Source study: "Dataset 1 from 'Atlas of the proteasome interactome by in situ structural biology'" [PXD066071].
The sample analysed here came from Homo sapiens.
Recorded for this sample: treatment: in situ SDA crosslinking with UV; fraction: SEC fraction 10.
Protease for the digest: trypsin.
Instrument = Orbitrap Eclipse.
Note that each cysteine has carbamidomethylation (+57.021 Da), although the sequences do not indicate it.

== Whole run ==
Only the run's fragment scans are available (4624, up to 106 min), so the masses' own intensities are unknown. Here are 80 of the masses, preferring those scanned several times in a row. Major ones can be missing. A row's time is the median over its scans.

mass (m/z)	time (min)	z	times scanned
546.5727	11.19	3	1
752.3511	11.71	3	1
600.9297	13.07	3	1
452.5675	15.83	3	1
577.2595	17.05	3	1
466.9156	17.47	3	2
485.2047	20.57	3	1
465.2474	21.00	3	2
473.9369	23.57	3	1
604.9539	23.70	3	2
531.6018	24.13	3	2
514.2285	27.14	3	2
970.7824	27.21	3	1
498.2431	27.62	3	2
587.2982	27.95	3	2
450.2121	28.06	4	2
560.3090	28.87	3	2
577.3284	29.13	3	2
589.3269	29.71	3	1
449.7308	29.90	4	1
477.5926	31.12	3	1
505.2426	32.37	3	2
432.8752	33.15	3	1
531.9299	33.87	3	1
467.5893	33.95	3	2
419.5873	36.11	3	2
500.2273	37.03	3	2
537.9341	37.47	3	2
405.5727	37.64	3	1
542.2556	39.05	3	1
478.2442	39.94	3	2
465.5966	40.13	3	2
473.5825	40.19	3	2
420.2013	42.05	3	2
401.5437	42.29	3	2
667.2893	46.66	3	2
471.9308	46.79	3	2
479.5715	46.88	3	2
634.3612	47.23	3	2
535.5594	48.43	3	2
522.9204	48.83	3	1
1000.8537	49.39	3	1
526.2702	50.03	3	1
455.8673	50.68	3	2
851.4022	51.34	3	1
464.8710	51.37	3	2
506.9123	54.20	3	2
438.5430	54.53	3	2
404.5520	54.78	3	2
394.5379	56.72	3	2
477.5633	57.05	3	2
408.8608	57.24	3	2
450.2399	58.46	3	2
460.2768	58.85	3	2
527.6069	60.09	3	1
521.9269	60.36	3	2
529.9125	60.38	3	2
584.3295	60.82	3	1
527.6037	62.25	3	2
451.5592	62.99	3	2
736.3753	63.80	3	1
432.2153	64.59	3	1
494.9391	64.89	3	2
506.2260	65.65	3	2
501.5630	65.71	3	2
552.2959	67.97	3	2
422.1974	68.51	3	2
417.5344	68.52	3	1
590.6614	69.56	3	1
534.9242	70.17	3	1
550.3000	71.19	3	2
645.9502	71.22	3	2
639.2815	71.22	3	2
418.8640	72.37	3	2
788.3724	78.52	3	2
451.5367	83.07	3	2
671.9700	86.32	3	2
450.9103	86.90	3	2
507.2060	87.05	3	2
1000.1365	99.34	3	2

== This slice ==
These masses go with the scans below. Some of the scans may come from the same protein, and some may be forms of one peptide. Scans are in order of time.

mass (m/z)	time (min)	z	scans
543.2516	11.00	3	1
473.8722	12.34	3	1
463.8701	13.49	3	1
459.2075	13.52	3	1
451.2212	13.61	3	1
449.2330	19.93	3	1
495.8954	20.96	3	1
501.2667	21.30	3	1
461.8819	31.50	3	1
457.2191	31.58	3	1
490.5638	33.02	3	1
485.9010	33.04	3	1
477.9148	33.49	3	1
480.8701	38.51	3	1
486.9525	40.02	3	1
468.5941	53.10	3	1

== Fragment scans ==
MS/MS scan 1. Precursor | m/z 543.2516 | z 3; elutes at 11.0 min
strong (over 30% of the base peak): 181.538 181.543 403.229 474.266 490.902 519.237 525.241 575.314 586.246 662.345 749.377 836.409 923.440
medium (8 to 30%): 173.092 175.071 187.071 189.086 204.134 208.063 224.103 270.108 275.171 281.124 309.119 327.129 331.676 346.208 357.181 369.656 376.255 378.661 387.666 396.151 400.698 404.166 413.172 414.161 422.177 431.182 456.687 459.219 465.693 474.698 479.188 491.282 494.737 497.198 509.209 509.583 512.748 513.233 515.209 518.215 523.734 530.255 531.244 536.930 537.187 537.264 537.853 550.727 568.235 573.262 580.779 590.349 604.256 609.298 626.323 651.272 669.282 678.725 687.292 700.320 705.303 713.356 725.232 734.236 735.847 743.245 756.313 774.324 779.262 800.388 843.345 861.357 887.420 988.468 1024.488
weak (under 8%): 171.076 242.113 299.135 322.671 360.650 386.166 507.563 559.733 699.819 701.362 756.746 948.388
Peptide matches:
* EGTGSTATSSSSTAGAAGK | 0.99
Labelled peaks:
662.345,y8
403.229,y5
474.266,y6
575.314,y7
749.377,y9
836.409,y10
923.440,y11
586.246,b7-H2O
327.129,b4-H2O
275.171,y3
604.256,b7
687.292,b8-H2O
774.324,b9-H2O
204.134,y2
414.161,b5-H2O
861.357,b10-H2O
1024.488,y12
175.071,internal-SS
515.209,b6-H2O
512.748,y12²⁺
705.303,b8
173.092,internal-TA
270.108,b3-H2O
346.208,y4
189.086,internal-ST
187.071,b2
331.676,y8²⁺
322.671,y8-H2O²⁺
948.388,b11-H2O
171.076,internal-ST-H2O

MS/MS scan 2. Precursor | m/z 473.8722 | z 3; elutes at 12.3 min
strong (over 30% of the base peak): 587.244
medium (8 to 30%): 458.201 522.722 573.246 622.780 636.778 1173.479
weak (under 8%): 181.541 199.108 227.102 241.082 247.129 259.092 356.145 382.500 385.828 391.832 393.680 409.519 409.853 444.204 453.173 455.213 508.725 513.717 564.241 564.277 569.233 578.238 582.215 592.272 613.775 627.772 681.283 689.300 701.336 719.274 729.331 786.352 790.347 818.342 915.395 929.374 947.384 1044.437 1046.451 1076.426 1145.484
Peptide matches:
* PEEVHHGEEEVE | 0.99
Labelled peaks:
587.244,b10²⁺
636.778,b11²⁺
522.722,b9²⁺
1173.479,b10
458.201,b8²⁺
578.238,b10-H2O²⁺
947.384,y8-H2O
227.102,b2
247.129,y2
356.145,b3
199.108,a2
729.331,b6
592.272,b5
627.772,b11-H2O²⁺
1044.437,b9
915.395,b8
455.213,b4
513.717,b9-H2O²⁺
259.092,internal-EE
564.277,a5
1046.451,y9-H2O
393.680,b7²⁺
241.082,internal-EE-H2O
701.336,a6
453.173,internal-HGEE
1145.484,a10
786.352,b7

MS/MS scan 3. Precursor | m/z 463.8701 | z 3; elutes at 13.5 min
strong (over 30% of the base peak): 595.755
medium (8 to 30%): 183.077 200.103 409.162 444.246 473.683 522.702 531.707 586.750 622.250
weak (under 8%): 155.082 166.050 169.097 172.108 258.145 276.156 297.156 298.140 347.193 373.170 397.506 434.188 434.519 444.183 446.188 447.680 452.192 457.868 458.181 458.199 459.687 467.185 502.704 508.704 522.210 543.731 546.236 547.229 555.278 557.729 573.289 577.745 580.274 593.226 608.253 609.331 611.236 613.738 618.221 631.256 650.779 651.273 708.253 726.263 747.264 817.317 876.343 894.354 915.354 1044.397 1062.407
Peptide matches:
* AQPAQPADEPAEK with a calcium ion in place of two protons (+37.947 Da) (unlocalised) | 0.90
Labelled peaks:
595.755,y11²⁺
586.750,y11-H2O²⁺
200.103,b2
183.077,b2-NH3
444.246,y4
397.506,y11³⁺
618.221,internal-PAQPAD(ca)
297.156,b3
894.354,y8
555.278,y5-H2O
547.229,y10²⁺
876.343,y8-H2O
651.273,y12-NH3²⁺
573.289,y5
817.317,b8
169.097,internal-PA
298.140,internal-EPA
458.199,p-NH3³⁺
447.680,y8²⁺
258.145,y2-H2O
708.253,y6-H2O
726.263,y6
502.704,y9-H2O²⁺
457.868,p-H2O³⁺
276.156,y2
172.108,a2
347.193,y3
650.779,y12-H2O²⁺

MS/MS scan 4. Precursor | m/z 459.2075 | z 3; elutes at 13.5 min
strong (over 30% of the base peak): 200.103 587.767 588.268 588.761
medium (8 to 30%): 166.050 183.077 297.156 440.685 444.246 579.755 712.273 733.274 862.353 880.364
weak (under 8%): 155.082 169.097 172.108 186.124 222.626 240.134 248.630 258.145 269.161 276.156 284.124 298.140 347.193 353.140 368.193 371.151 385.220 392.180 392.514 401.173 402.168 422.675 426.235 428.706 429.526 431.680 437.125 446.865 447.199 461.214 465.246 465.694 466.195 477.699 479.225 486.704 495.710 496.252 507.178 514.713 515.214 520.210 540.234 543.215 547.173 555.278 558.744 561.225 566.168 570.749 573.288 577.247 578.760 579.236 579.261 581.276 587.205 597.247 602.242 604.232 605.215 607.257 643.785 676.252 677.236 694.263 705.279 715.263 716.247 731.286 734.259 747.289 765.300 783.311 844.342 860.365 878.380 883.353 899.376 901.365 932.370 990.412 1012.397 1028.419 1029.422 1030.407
Against scan 3, this peptide measures about 13.99 Da lighter. The peaks in common include that scan's b2, b3, y2, y3, y4 and y5. Shifted by that mass, divided by the ion's charge: scan 3's y6 to 712.273, y8 to 880.364, y8²⁺ to 440.685, y10²⁺ to 540.234, y11²⁺ to 588.761.
Peptide matches:
* AQPAQPADEPAEK + an aluminium ion in place of three protons (+23.958 Da) (site open) | 0.90
Labelled peaks:
588.761,y11²⁺
200.103,b2
183.077,b2-NH3
579.755,y11-H2O²⁺
297.156,b3
444.246,y4
880.364,y8
440.685,y8²⁺
712.273,y6
862.353,y8-H2O
604.232,internal-PAQPAD(al)
169.097,internal-PA
495.710,y9-H2O²⁺
431.680,y8-H2O²⁺
555.278,y5-H2O
496.252,b5
258.145,y2-H2O
605.215,internal-PAD(al)EPA
368.193,b4
276.156,y2
694.263,y6-H2O
269.161,a3
172.108,a2
298.140,internal-EPA
426.235,y4-H2O
465.246,internal-PAQPA
783.311,y7
347.193,y3
573.288,y5
765.300,y7-H2O
1012.397,b10-NH3
932.370,b9
222.626,y4²⁺
1029.422,b10
643.785,y12-H2O²⁺
437.125,internal-PAD(al)E
540.234,y10²⁺
479.225,b5-NH3
990.412,y9-H2O

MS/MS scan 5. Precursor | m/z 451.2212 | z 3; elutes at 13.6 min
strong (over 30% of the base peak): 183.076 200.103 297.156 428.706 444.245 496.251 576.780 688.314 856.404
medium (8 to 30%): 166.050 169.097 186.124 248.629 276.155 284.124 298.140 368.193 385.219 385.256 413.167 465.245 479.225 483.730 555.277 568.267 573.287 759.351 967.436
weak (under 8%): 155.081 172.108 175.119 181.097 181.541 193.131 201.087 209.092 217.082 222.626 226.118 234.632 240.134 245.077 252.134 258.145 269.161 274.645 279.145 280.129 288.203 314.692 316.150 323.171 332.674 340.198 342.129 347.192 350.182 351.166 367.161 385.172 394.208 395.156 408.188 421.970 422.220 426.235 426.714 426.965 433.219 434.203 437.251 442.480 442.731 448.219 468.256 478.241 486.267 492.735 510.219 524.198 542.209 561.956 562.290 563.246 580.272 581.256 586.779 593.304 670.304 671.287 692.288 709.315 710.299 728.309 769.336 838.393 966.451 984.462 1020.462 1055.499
Compared with scan 4, this peptide measures about 23.96 Da lighter. The peaks in common include that scan's b3, b4, b5, y2, y3, y4, y4²⁺ and y5. Moved by the same mass, divided by the ion's charge: scan 4's y6 to 688.314, y7 to 759.351, y8 to 856.404, y8²⁺ to 428.706, y11²⁺ to 576.780.
Peptide matches:
* AQPAQPADEPAEK | 0.99
Labelled peaks:
856.404,y8
297.156,b3
688.314,y6
444.245,y4
428.706,y8²⁺
200.103,b2
496.251,b5
576.780,y11²⁺
183.076,b2-NH3
759.351,y7
169.097,internal-PA
368.193,b4
573.287,y5
555.277,y5-H2O
298.140,internal-EPA
413.167,internal-PADE
483.730,y9-H2O²⁺
568.267,y11-NH3²⁺
465.245,internal-PAQPA
276.155,y2
284.124,internal-PAD
479.225,b5-NH3
967.436,y9-NH3
269.161,a3
258.145,y2-H2O
347.192,y3
245.077,internal-DE
580.272,internal-PAQPAD
1055.499,y10
838.393,y8-H2O
351.166,b4-NH3
172.108,a2
222.626,y4²⁺
426.235,y4-H2O
984.462,y9
581.256,internal-PADEPA
280.129,b3-NH3
226.118,internal-QP
394.208,internal-PAQP
670.304,y6-H2O
340.198,a4
350.182,b4-H2O
279.145,b3-H2O
342.129,internal-DEP
217.082,internal-DE-CO
492.735,y9²⁺
593.304,b6
966.451,y9-H2O
201.087,internal-AE
468.256,a5
510.219,internal-PADEP
478.241,b5-H2O
671.287,y6-NH3

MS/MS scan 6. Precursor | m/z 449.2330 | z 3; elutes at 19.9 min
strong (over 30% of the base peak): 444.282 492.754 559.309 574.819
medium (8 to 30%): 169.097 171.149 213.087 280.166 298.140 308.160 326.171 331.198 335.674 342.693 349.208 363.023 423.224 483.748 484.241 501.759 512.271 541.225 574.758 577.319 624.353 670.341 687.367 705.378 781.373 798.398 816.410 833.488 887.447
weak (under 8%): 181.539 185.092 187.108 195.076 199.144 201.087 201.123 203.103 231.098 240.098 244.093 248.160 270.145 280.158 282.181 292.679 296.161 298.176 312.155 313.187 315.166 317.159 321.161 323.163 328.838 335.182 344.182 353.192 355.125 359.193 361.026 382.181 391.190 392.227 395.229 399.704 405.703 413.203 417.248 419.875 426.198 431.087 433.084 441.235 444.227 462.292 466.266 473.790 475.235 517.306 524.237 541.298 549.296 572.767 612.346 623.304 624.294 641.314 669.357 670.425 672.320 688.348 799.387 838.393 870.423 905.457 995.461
Peptide matches:
* ETLPAEQDLTTK | 0.99
Labelled peaks:
492.754,y9-H2O²⁺
559.309,y5-H2O
444.282,y4-H2O
298.140,internal-PAE
687.367,y6-H2O
326.171,b3-H2O
887.447,y8-H2O
816.410,y7-H2O
512.271,b5
169.097,internal-PA
423.224,b4-H2O
577.319,y5
213.087,b2-H2O
331.198,y3-H2O
501.759,y9²⁺
541.225,internal-PAEQD
705.378,y6
349.208,y3
248.160,y2
344.182,b3
441.235,b4
426.198,internal-PAEQ
549.296,y10-H2O²⁺
231.098,b2
623.304,b6-H2O
641.314,b6
462.292,y4
203.103,a2
201.087,internal-AE
282.181,internal-LPA
280.158,y5-H2O²⁺
353.192,y6²⁺
905.457,y8
244.093,internal-QD
444.227,y8-H2O²⁺
688.348,y6-NH3

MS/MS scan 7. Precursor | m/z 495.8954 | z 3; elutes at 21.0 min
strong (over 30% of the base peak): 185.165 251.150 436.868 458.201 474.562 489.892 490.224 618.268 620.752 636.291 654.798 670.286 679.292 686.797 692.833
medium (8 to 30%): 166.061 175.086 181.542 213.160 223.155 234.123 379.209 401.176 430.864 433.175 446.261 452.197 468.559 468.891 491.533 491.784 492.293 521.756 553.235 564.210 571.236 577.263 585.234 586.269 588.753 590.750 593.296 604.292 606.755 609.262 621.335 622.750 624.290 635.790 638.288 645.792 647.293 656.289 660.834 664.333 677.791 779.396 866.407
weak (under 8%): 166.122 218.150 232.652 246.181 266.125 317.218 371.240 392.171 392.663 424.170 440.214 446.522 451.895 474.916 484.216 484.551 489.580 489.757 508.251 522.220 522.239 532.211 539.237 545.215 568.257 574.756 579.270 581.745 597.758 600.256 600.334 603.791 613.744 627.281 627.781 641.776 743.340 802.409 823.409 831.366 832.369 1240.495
Peptide matches: not identified

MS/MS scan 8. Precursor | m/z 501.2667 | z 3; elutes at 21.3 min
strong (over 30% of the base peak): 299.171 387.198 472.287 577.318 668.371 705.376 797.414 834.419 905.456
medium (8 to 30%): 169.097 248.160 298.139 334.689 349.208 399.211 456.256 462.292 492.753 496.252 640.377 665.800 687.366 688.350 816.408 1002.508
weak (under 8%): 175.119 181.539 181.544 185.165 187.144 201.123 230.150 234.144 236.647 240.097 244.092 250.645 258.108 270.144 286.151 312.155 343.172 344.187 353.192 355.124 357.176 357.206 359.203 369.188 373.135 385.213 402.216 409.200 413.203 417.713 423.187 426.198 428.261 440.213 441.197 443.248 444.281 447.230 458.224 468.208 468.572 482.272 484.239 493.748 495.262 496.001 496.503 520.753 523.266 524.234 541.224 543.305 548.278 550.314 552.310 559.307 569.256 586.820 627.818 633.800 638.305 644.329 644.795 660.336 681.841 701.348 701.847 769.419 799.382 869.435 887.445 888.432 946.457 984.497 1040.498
Against scan 6, this peptide measures about 156.10 Da heavier. Recurring here: scan 6's y2, y3, y4, y5, y6, y6²⁺ and y8. Moved by the same mass: that scan's b2 to 387.198 (b3 here), b5 to 668.371 (b6 here), b6 to 797.414 (b7 here).
Peptide matches:
* RETLPAEQDLTTK | 0.99
Labelled peaks:
668.371,b6
705.376,y6
834.419,y7
577.318,y5
905.456,y8
299.171,b5²⁺
387.198,b3
797.414,b7
349.208,y3
492.753,y9-H2O²⁺
688.350,y6-NH3
1002.508,y9
816.408,y7-H2O
462.292,y4
298.139,internal-PAE
640.377,a6
248.160,y2
399.211,b7²⁺
169.097,internal-PA
687.366,y6-H2O
334.689,b6²⁺
355.124,internal-EQD-H2O
541.224,internal-PAEQD
353.192,y6²⁺
344.187,y6-H2O²⁺
240.097,internal-EQ-H2O
1040.498,b9
888.432,y8-NH3
887.445,y8-H2O
769.419,a7
244.092,internal-QD
417.713,y7²⁺
369.188,b3-H2O
482.272,b4-H2O
359.203,a3
426.198,internal-PAEQ
286.151,b2
250.645,b4²⁺
984.497,y9-H2O
495.262,p-H2O³⁺
520.753,b9²⁺
409.200,y7-NH3²⁺
559.307,y5-H2O
627.818,b11²⁺
258.108,internal-EQ
230.150,y2-H2O
458.224,internal-QDLT
373.135,internal-EQD
357.176,internal-QDL
444.281,y4-H2O

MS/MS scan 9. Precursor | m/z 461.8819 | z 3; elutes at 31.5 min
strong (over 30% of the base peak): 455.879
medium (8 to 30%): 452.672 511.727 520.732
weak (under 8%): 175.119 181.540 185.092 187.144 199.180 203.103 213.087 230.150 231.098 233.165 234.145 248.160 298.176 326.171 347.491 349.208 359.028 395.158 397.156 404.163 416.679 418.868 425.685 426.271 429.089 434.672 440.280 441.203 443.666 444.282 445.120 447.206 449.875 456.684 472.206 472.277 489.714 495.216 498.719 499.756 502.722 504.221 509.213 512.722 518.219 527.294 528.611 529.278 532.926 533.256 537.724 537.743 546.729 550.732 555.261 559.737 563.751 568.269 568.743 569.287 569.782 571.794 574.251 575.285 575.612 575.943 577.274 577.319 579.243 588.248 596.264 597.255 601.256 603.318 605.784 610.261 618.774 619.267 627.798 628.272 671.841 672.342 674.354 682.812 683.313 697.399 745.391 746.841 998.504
Against scan 6, this peptide measures about 37.95 Da heavier. The peaks in common include that scan's b2, y2, y3 and y5. Moved by the same mass, divided by the ion's charge: that scan's y9²⁺ to 520.732.
Peptide matches:
* ETLPAEQDLTTK and a calcium ion in place of two protons (+37.947 Da), position not fixed by the fragments | 0.90
Labelled peaks:
455.879,p-H2O³⁺
520.732,y9²⁺
511.727,y9-H2O²⁺
577.274,y10²⁺
248.160,y2
418.868,y11³⁺
444.282,y4-H2O
627.798,y11²⁺
349.208,y3
568.269,y10-H2O²⁺
213.087,b2-H2O
203.103,a2
230.150,y2-H2O
472.206,y8²⁺
231.098,b2
347.491,y9³⁺
326.171,b3-H2O
577.319,y5

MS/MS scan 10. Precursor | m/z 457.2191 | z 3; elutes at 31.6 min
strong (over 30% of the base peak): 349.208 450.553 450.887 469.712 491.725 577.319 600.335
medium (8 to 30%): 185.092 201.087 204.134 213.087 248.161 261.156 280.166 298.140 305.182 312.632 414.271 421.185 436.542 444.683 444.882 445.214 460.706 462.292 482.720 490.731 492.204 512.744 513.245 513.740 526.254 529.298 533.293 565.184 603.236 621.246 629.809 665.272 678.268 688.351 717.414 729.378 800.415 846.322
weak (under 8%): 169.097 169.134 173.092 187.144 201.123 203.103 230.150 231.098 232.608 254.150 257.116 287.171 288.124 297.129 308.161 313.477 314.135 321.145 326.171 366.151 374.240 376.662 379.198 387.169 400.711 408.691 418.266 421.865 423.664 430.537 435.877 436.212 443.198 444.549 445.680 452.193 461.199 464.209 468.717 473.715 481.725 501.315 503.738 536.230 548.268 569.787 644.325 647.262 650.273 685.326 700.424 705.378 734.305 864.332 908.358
Relative to scan 6, this peptide measures about 23.96 Da heavier. Recurring here: scan 6's b2, y2, y3, y4, y5 and y6. Shifted by that mass, divided by the ion's charge: scan 6's b6 to 665.272, y9²⁺ to 513.740.
Peptide matches:
* ETLPAEQDLTTK with an aluminium ion in place of three protons (+23.958 Da) (unlocalised) | 0.90
Labelled peaks:
349.208,y3
577.319,y5
248.161,y2
462.292,y4
513.740,y9²⁺
213.087,b2-H2O
688.351,y6-NH3
665.272,b6
705.378,y6
203.103,a2
647.262,b6-H2O
230.150,y2-H2O
231.098,b2
685.326,p²⁺
326.171,b3-H2O
908.358,b8

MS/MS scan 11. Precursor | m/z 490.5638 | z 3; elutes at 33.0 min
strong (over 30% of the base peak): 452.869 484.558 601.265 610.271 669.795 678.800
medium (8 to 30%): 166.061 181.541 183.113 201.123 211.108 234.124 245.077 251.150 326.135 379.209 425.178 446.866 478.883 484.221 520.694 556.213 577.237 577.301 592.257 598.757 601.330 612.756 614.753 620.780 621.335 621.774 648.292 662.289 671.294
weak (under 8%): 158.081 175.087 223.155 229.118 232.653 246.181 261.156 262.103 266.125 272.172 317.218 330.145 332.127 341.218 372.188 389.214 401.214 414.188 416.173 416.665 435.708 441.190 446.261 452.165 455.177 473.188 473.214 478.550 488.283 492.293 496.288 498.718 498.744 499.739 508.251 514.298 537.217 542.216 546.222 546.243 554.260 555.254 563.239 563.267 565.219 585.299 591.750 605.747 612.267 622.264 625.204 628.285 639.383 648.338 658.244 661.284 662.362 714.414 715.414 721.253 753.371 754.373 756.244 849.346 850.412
Peptide matches: unknown

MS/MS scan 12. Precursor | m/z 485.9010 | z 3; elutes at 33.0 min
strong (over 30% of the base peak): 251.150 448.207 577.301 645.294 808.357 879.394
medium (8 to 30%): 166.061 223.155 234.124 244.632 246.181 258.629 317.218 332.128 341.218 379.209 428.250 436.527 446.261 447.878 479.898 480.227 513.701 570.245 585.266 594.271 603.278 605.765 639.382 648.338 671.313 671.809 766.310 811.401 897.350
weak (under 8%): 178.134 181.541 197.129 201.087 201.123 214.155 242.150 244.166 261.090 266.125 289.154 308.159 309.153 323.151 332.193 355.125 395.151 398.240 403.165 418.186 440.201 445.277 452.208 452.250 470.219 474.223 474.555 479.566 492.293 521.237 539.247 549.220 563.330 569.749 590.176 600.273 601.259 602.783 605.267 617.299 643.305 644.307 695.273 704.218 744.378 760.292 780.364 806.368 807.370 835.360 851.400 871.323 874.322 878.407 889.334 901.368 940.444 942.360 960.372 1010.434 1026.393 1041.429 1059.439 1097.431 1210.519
Peptide matches:
* IHQIEYAMEAVK + an aluminium ion in place of three protons (+23.958 Da) (site open) | 0.90
Labelled peaks:
448.207,y11³⁺
251.150,b2
645.294,b5
808.357,b6
577.301,y5
879.394,b7
480.227,p-NH3³⁺
446.261,y4
594.271,y10-H2O²⁺
603.278,y10²⁺
648.338,y6
317.218,y3
479.898,p-H2O³⁺
671.809,y11²⁺
223.155,a2
246.181,y2
379.209,b3
811.401,y7
428.250,y4-H2O
570.245,b9²⁺
332.128,internal-AME
605.765,b10²⁺
617.299,a5
261.090,internal-ME
214.155,internal-QI-CO
1010.434,b8
289.154,y5²⁺
780.364,a6
539.247,y9²⁺
323.151,b5²⁺
395.151,internal-QIE(al)
266.125,internal-HQ
440.201,b7²⁺
403.165,internal-AMEA
851.400,a7
1210.519,b10
201.087,internal-EA
492.293,b4
242.150,internal-QI

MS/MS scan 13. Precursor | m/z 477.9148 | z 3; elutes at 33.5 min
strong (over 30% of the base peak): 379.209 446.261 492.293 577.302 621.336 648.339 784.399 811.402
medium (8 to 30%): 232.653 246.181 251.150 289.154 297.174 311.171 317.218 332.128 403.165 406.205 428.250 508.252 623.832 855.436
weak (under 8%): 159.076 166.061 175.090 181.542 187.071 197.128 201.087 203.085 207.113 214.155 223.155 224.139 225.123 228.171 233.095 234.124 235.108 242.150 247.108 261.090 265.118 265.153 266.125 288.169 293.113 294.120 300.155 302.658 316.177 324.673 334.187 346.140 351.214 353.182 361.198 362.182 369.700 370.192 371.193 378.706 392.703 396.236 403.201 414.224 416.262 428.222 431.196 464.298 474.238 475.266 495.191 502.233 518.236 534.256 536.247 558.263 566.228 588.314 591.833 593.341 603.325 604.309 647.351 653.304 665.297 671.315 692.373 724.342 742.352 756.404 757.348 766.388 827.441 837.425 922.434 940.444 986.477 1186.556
Against scan 12, the neutral mass is about 23.96 Da lighter. Recurring here: that scan's b4, y2, y3, y4, y5, y5²⁺, y6 and y7. Shifted by that mass, divided by the ion's charge: that scan's b5 to 621.336, b5²⁺ to 311.171, b6 to 784.399, b7 to 855.436, b7²⁺ to 428.222.
Peptide matches:
* IHQIEYAMEAVK | 0.99
Labelled peaks:
577.302,y5
648.339,y6
621.336,b5
811.402,y7
379.209,b3
492.293,b4
446.261,y4
784.399,b6
251.150,b2
332.128,internal-AME
855.436,b7
317.218,y3
406.205,y7²⁺
311.171,b5²⁺
246.181,y2
403.165,internal-AMEA
508.252,internal-HQIE
289.154,y5²⁺
428.250,y4-H2O
324.673,y6²⁺
261.090,internal-ME
371.193,internal-QIE
392.703,b6²⁺
207.113,internal-YA-CO
235.108,internal-YA
464.298,a4
266.125,internal-HQ
175.090,internal-AM-CO
593.341,a5
428.222,b7²⁺
766.388,b6-H2O
203.085,internal-AM
922.434,y8-H2O
431.196,internal-MEAV
756.404,a6
351.214,a3
940.444,y8
837.425,b7-H2O
201.087,internal-EA
604.309,b5-NH3
361.198,b3-H2O
353.182,internal-QIE-H2O
233.095,internal-ME-CO
362.182,b3-NH3
242.150,internal-QI
475.266,b4-NH3
986.477,b8
495.191,internal-EYAM
300.155,internal-EAV
603.325,b5-H2O
534.256,internal-QIEY
223.155,a2
293.113,internal-EY
214.155,internal-QI-CO
302.658,b5-NH3²⁺
1186.556,b10
827.441,a7
265.118,internal-EY-CO
558.263,b9²⁺
228.171,y2-H2O

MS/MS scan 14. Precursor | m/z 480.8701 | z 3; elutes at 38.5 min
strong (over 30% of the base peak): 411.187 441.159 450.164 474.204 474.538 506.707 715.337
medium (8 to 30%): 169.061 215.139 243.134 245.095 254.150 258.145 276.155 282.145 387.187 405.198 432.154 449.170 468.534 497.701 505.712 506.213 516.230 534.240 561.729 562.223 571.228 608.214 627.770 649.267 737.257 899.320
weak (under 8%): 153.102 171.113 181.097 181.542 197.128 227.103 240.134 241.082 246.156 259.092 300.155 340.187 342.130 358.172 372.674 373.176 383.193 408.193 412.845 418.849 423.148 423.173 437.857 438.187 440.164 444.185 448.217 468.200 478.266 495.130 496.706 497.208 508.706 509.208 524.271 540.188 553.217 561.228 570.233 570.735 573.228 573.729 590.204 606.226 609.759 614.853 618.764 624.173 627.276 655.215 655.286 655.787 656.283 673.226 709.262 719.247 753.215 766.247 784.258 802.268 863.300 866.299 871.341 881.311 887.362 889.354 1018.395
Peptide matches:
* EGLELPEDEEEK, carrying an aluminium ion in place of three protons (+23.958 Da) at an undetermined site | 0.90
Labelled peaks:
450.164,y7²⁺
506.707,y8²⁺
411.187,b4-H2O
441.159,y7-H2O²⁺
571.228,y9²⁺
899.320,y7
258.145,y2-H2O
282.145,b3-H2O
276.155,y2
243.134,internal-LE
516.230,y4-H2O
562.223,y9-H2O²⁺
387.187,y3-H2O
497.701,y8-H2O²⁺
169.061,b2-H2O
627.770,y10²⁺
534.240,y4
649.267,y5
215.139,internal-LE-CO
405.198,y3
656.283,y11²⁺
300.155,b3
624.173,internal-PE(al)DEE
889.354,b8-H2O
881.311,y7-H2O
418.849,y10³⁺
438.187,y11³⁺+i
753.215,internal-PE(al)DEEE
802.268,y6
495.130,internal-PE(al)DE
784.258,y6-H2O
524.271,b5-H2O
171.113,internal-GL
1018.395,b9-H2O
437.857,y11³⁺
340.187,internal-ELP
241.082,internal-EE-H2O
259.092,internal-EE
618.764,y10-H2O²⁺

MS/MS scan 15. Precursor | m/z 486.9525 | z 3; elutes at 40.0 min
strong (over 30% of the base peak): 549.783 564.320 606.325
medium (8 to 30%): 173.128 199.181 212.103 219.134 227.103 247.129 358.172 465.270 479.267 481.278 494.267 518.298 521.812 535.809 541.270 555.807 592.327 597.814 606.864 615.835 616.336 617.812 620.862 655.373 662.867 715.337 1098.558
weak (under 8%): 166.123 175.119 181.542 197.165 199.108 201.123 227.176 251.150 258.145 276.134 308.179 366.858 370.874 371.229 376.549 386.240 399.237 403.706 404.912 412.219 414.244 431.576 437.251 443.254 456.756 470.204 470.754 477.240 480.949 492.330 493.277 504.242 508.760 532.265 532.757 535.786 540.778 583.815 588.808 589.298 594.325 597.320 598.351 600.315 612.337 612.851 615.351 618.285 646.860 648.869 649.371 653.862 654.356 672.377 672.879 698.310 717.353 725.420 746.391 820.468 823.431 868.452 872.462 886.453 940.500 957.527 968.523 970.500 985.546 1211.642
Peptide matches:
* KILHVDNHIGISI | 0.99
Labelled peaks:
564.320,b10²⁺
219.134,y2
620.862,b11²⁺
479.267,b8²⁺
655.373,b12-H2O²⁺
481.278,p-NH3³⁺
555.807,b10-NH3²⁺
535.809,b9²⁺
470.754,b8-NH3²⁺
957.527,b8
492.330,b4
201.123,y2-H2O
480.949,p-H2O³⁺
868.452,y8
258.145,internal-GIS
371.229,y4-H2O
820.468,b7
940.500,b8-NH3

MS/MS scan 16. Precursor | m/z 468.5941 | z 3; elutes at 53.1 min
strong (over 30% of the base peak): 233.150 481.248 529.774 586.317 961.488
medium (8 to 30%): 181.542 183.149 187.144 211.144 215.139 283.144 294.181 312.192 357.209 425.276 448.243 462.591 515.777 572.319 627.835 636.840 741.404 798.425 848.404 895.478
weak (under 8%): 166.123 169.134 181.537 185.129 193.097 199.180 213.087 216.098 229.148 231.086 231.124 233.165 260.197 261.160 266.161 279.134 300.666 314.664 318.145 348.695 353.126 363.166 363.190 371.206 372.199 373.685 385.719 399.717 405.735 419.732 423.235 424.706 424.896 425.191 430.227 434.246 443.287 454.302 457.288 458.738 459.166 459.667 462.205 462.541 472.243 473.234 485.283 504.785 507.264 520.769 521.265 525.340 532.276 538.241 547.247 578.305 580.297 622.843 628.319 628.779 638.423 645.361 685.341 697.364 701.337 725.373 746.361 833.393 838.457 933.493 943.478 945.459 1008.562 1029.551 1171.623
Peptide matches:
* KHSQFIGYPITL | 0.90
* KHSQFLGYPITL | 0.10
Labelled peaks, assuming the first:
233.150,y2
961.488,b8
529.774,b9²⁺
481.248,b4
586.317,b10²⁺
183.149,internal-PI-CO
798.425,b7
636.840,b11²⁺
215.139,y2-H2O
312.192,internal-PIT
294.181,internal-PIT-H2O
425.276,y4-H2O
741.404,b6
211.144,internal-PI
627.835,b11-H2O²⁺
462.591,p-H2O³⁺
943.478,b8-H2O
399.717,b7²⁺
628.319,b5
933.493,a8
233.165,internal-FI-CO
363.166,internal-SQF
645.361,y6-H2O
520.769,b9-H2O²⁺
266.161,b2
1171.623,b10
472.243,b8-H2O²⁺
371.206,b6²⁺
261.160,internal-FI
318.145,internal-GYP
314.664,b5²⁺
216.098,internal-SQ
521.265,b9-NH3²⁺
443.287,y4

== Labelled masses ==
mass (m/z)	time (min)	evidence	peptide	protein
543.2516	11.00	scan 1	EGTGSTATSSSSTAGAAGK	EIF3H
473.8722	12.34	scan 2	PEEVHHGEEEVE	HSP90AB1 (or a close relative)
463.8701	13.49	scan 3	AQPAQPADEPAEK plus a calcium ion in place of two protons (+37.947 Da), site not determined	PSMA1
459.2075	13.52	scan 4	AQPAQPADEPAEK, carrying an aluminium ion in place of three protons (+23.958 Da) at an undetermined site	PSMA1
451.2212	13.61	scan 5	AQPAQPADEPAEK	PSMA1
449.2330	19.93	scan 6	ETLPAEQDLTTK	PSMA1
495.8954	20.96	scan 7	not assigned	-
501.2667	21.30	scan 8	RETLPAEQDLTTK	PSMA1
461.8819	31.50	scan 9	ETLPAEQDLTTK plus a calcium ion in place of two protons (+37.947 Da), site not determined	PSMA1
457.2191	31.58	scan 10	ETLPAEQDLTTK, carrying an aluminium ion in place of three protons (+23.958 Da) at an undetermined site	PSMA1
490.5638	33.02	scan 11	not assigned	-
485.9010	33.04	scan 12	IHQIEYAMEAVK with an aluminium ion in place of three protons (+23.958 Da); the site is not settled	PSMA1
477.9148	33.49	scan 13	IHQIEYAMEAVK	PSMA1
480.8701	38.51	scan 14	EGLELPEDEEEK, carrying an aluminium ion in place of three protons (+23.958 Da) at an undetermined site	HSP90AB1 (or a close relative)
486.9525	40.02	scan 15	KILHVDNHIGISI	PSMA1
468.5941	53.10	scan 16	KHSQFIGYPITL	HSP90AB1 (or a close relative)

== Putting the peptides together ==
- Scans 2, 14 and 16: 3 peptides of Heat shock protein HSP 90-beta (HSP90AB1, P08238). These scans cover residues 2-13, 204-215 and 539-550 of its 724 residues. Each could also come from a close relative.
- Scans 3, 4, 5, 6, 8, 9, 10, 12, 13 and 15: 5 peptides of Proteasome subunit alpha type-1 (PSMA1, P25786). These scans cover residues 19-30, 62-74, 196-208 and 244-256 of its 263 residues.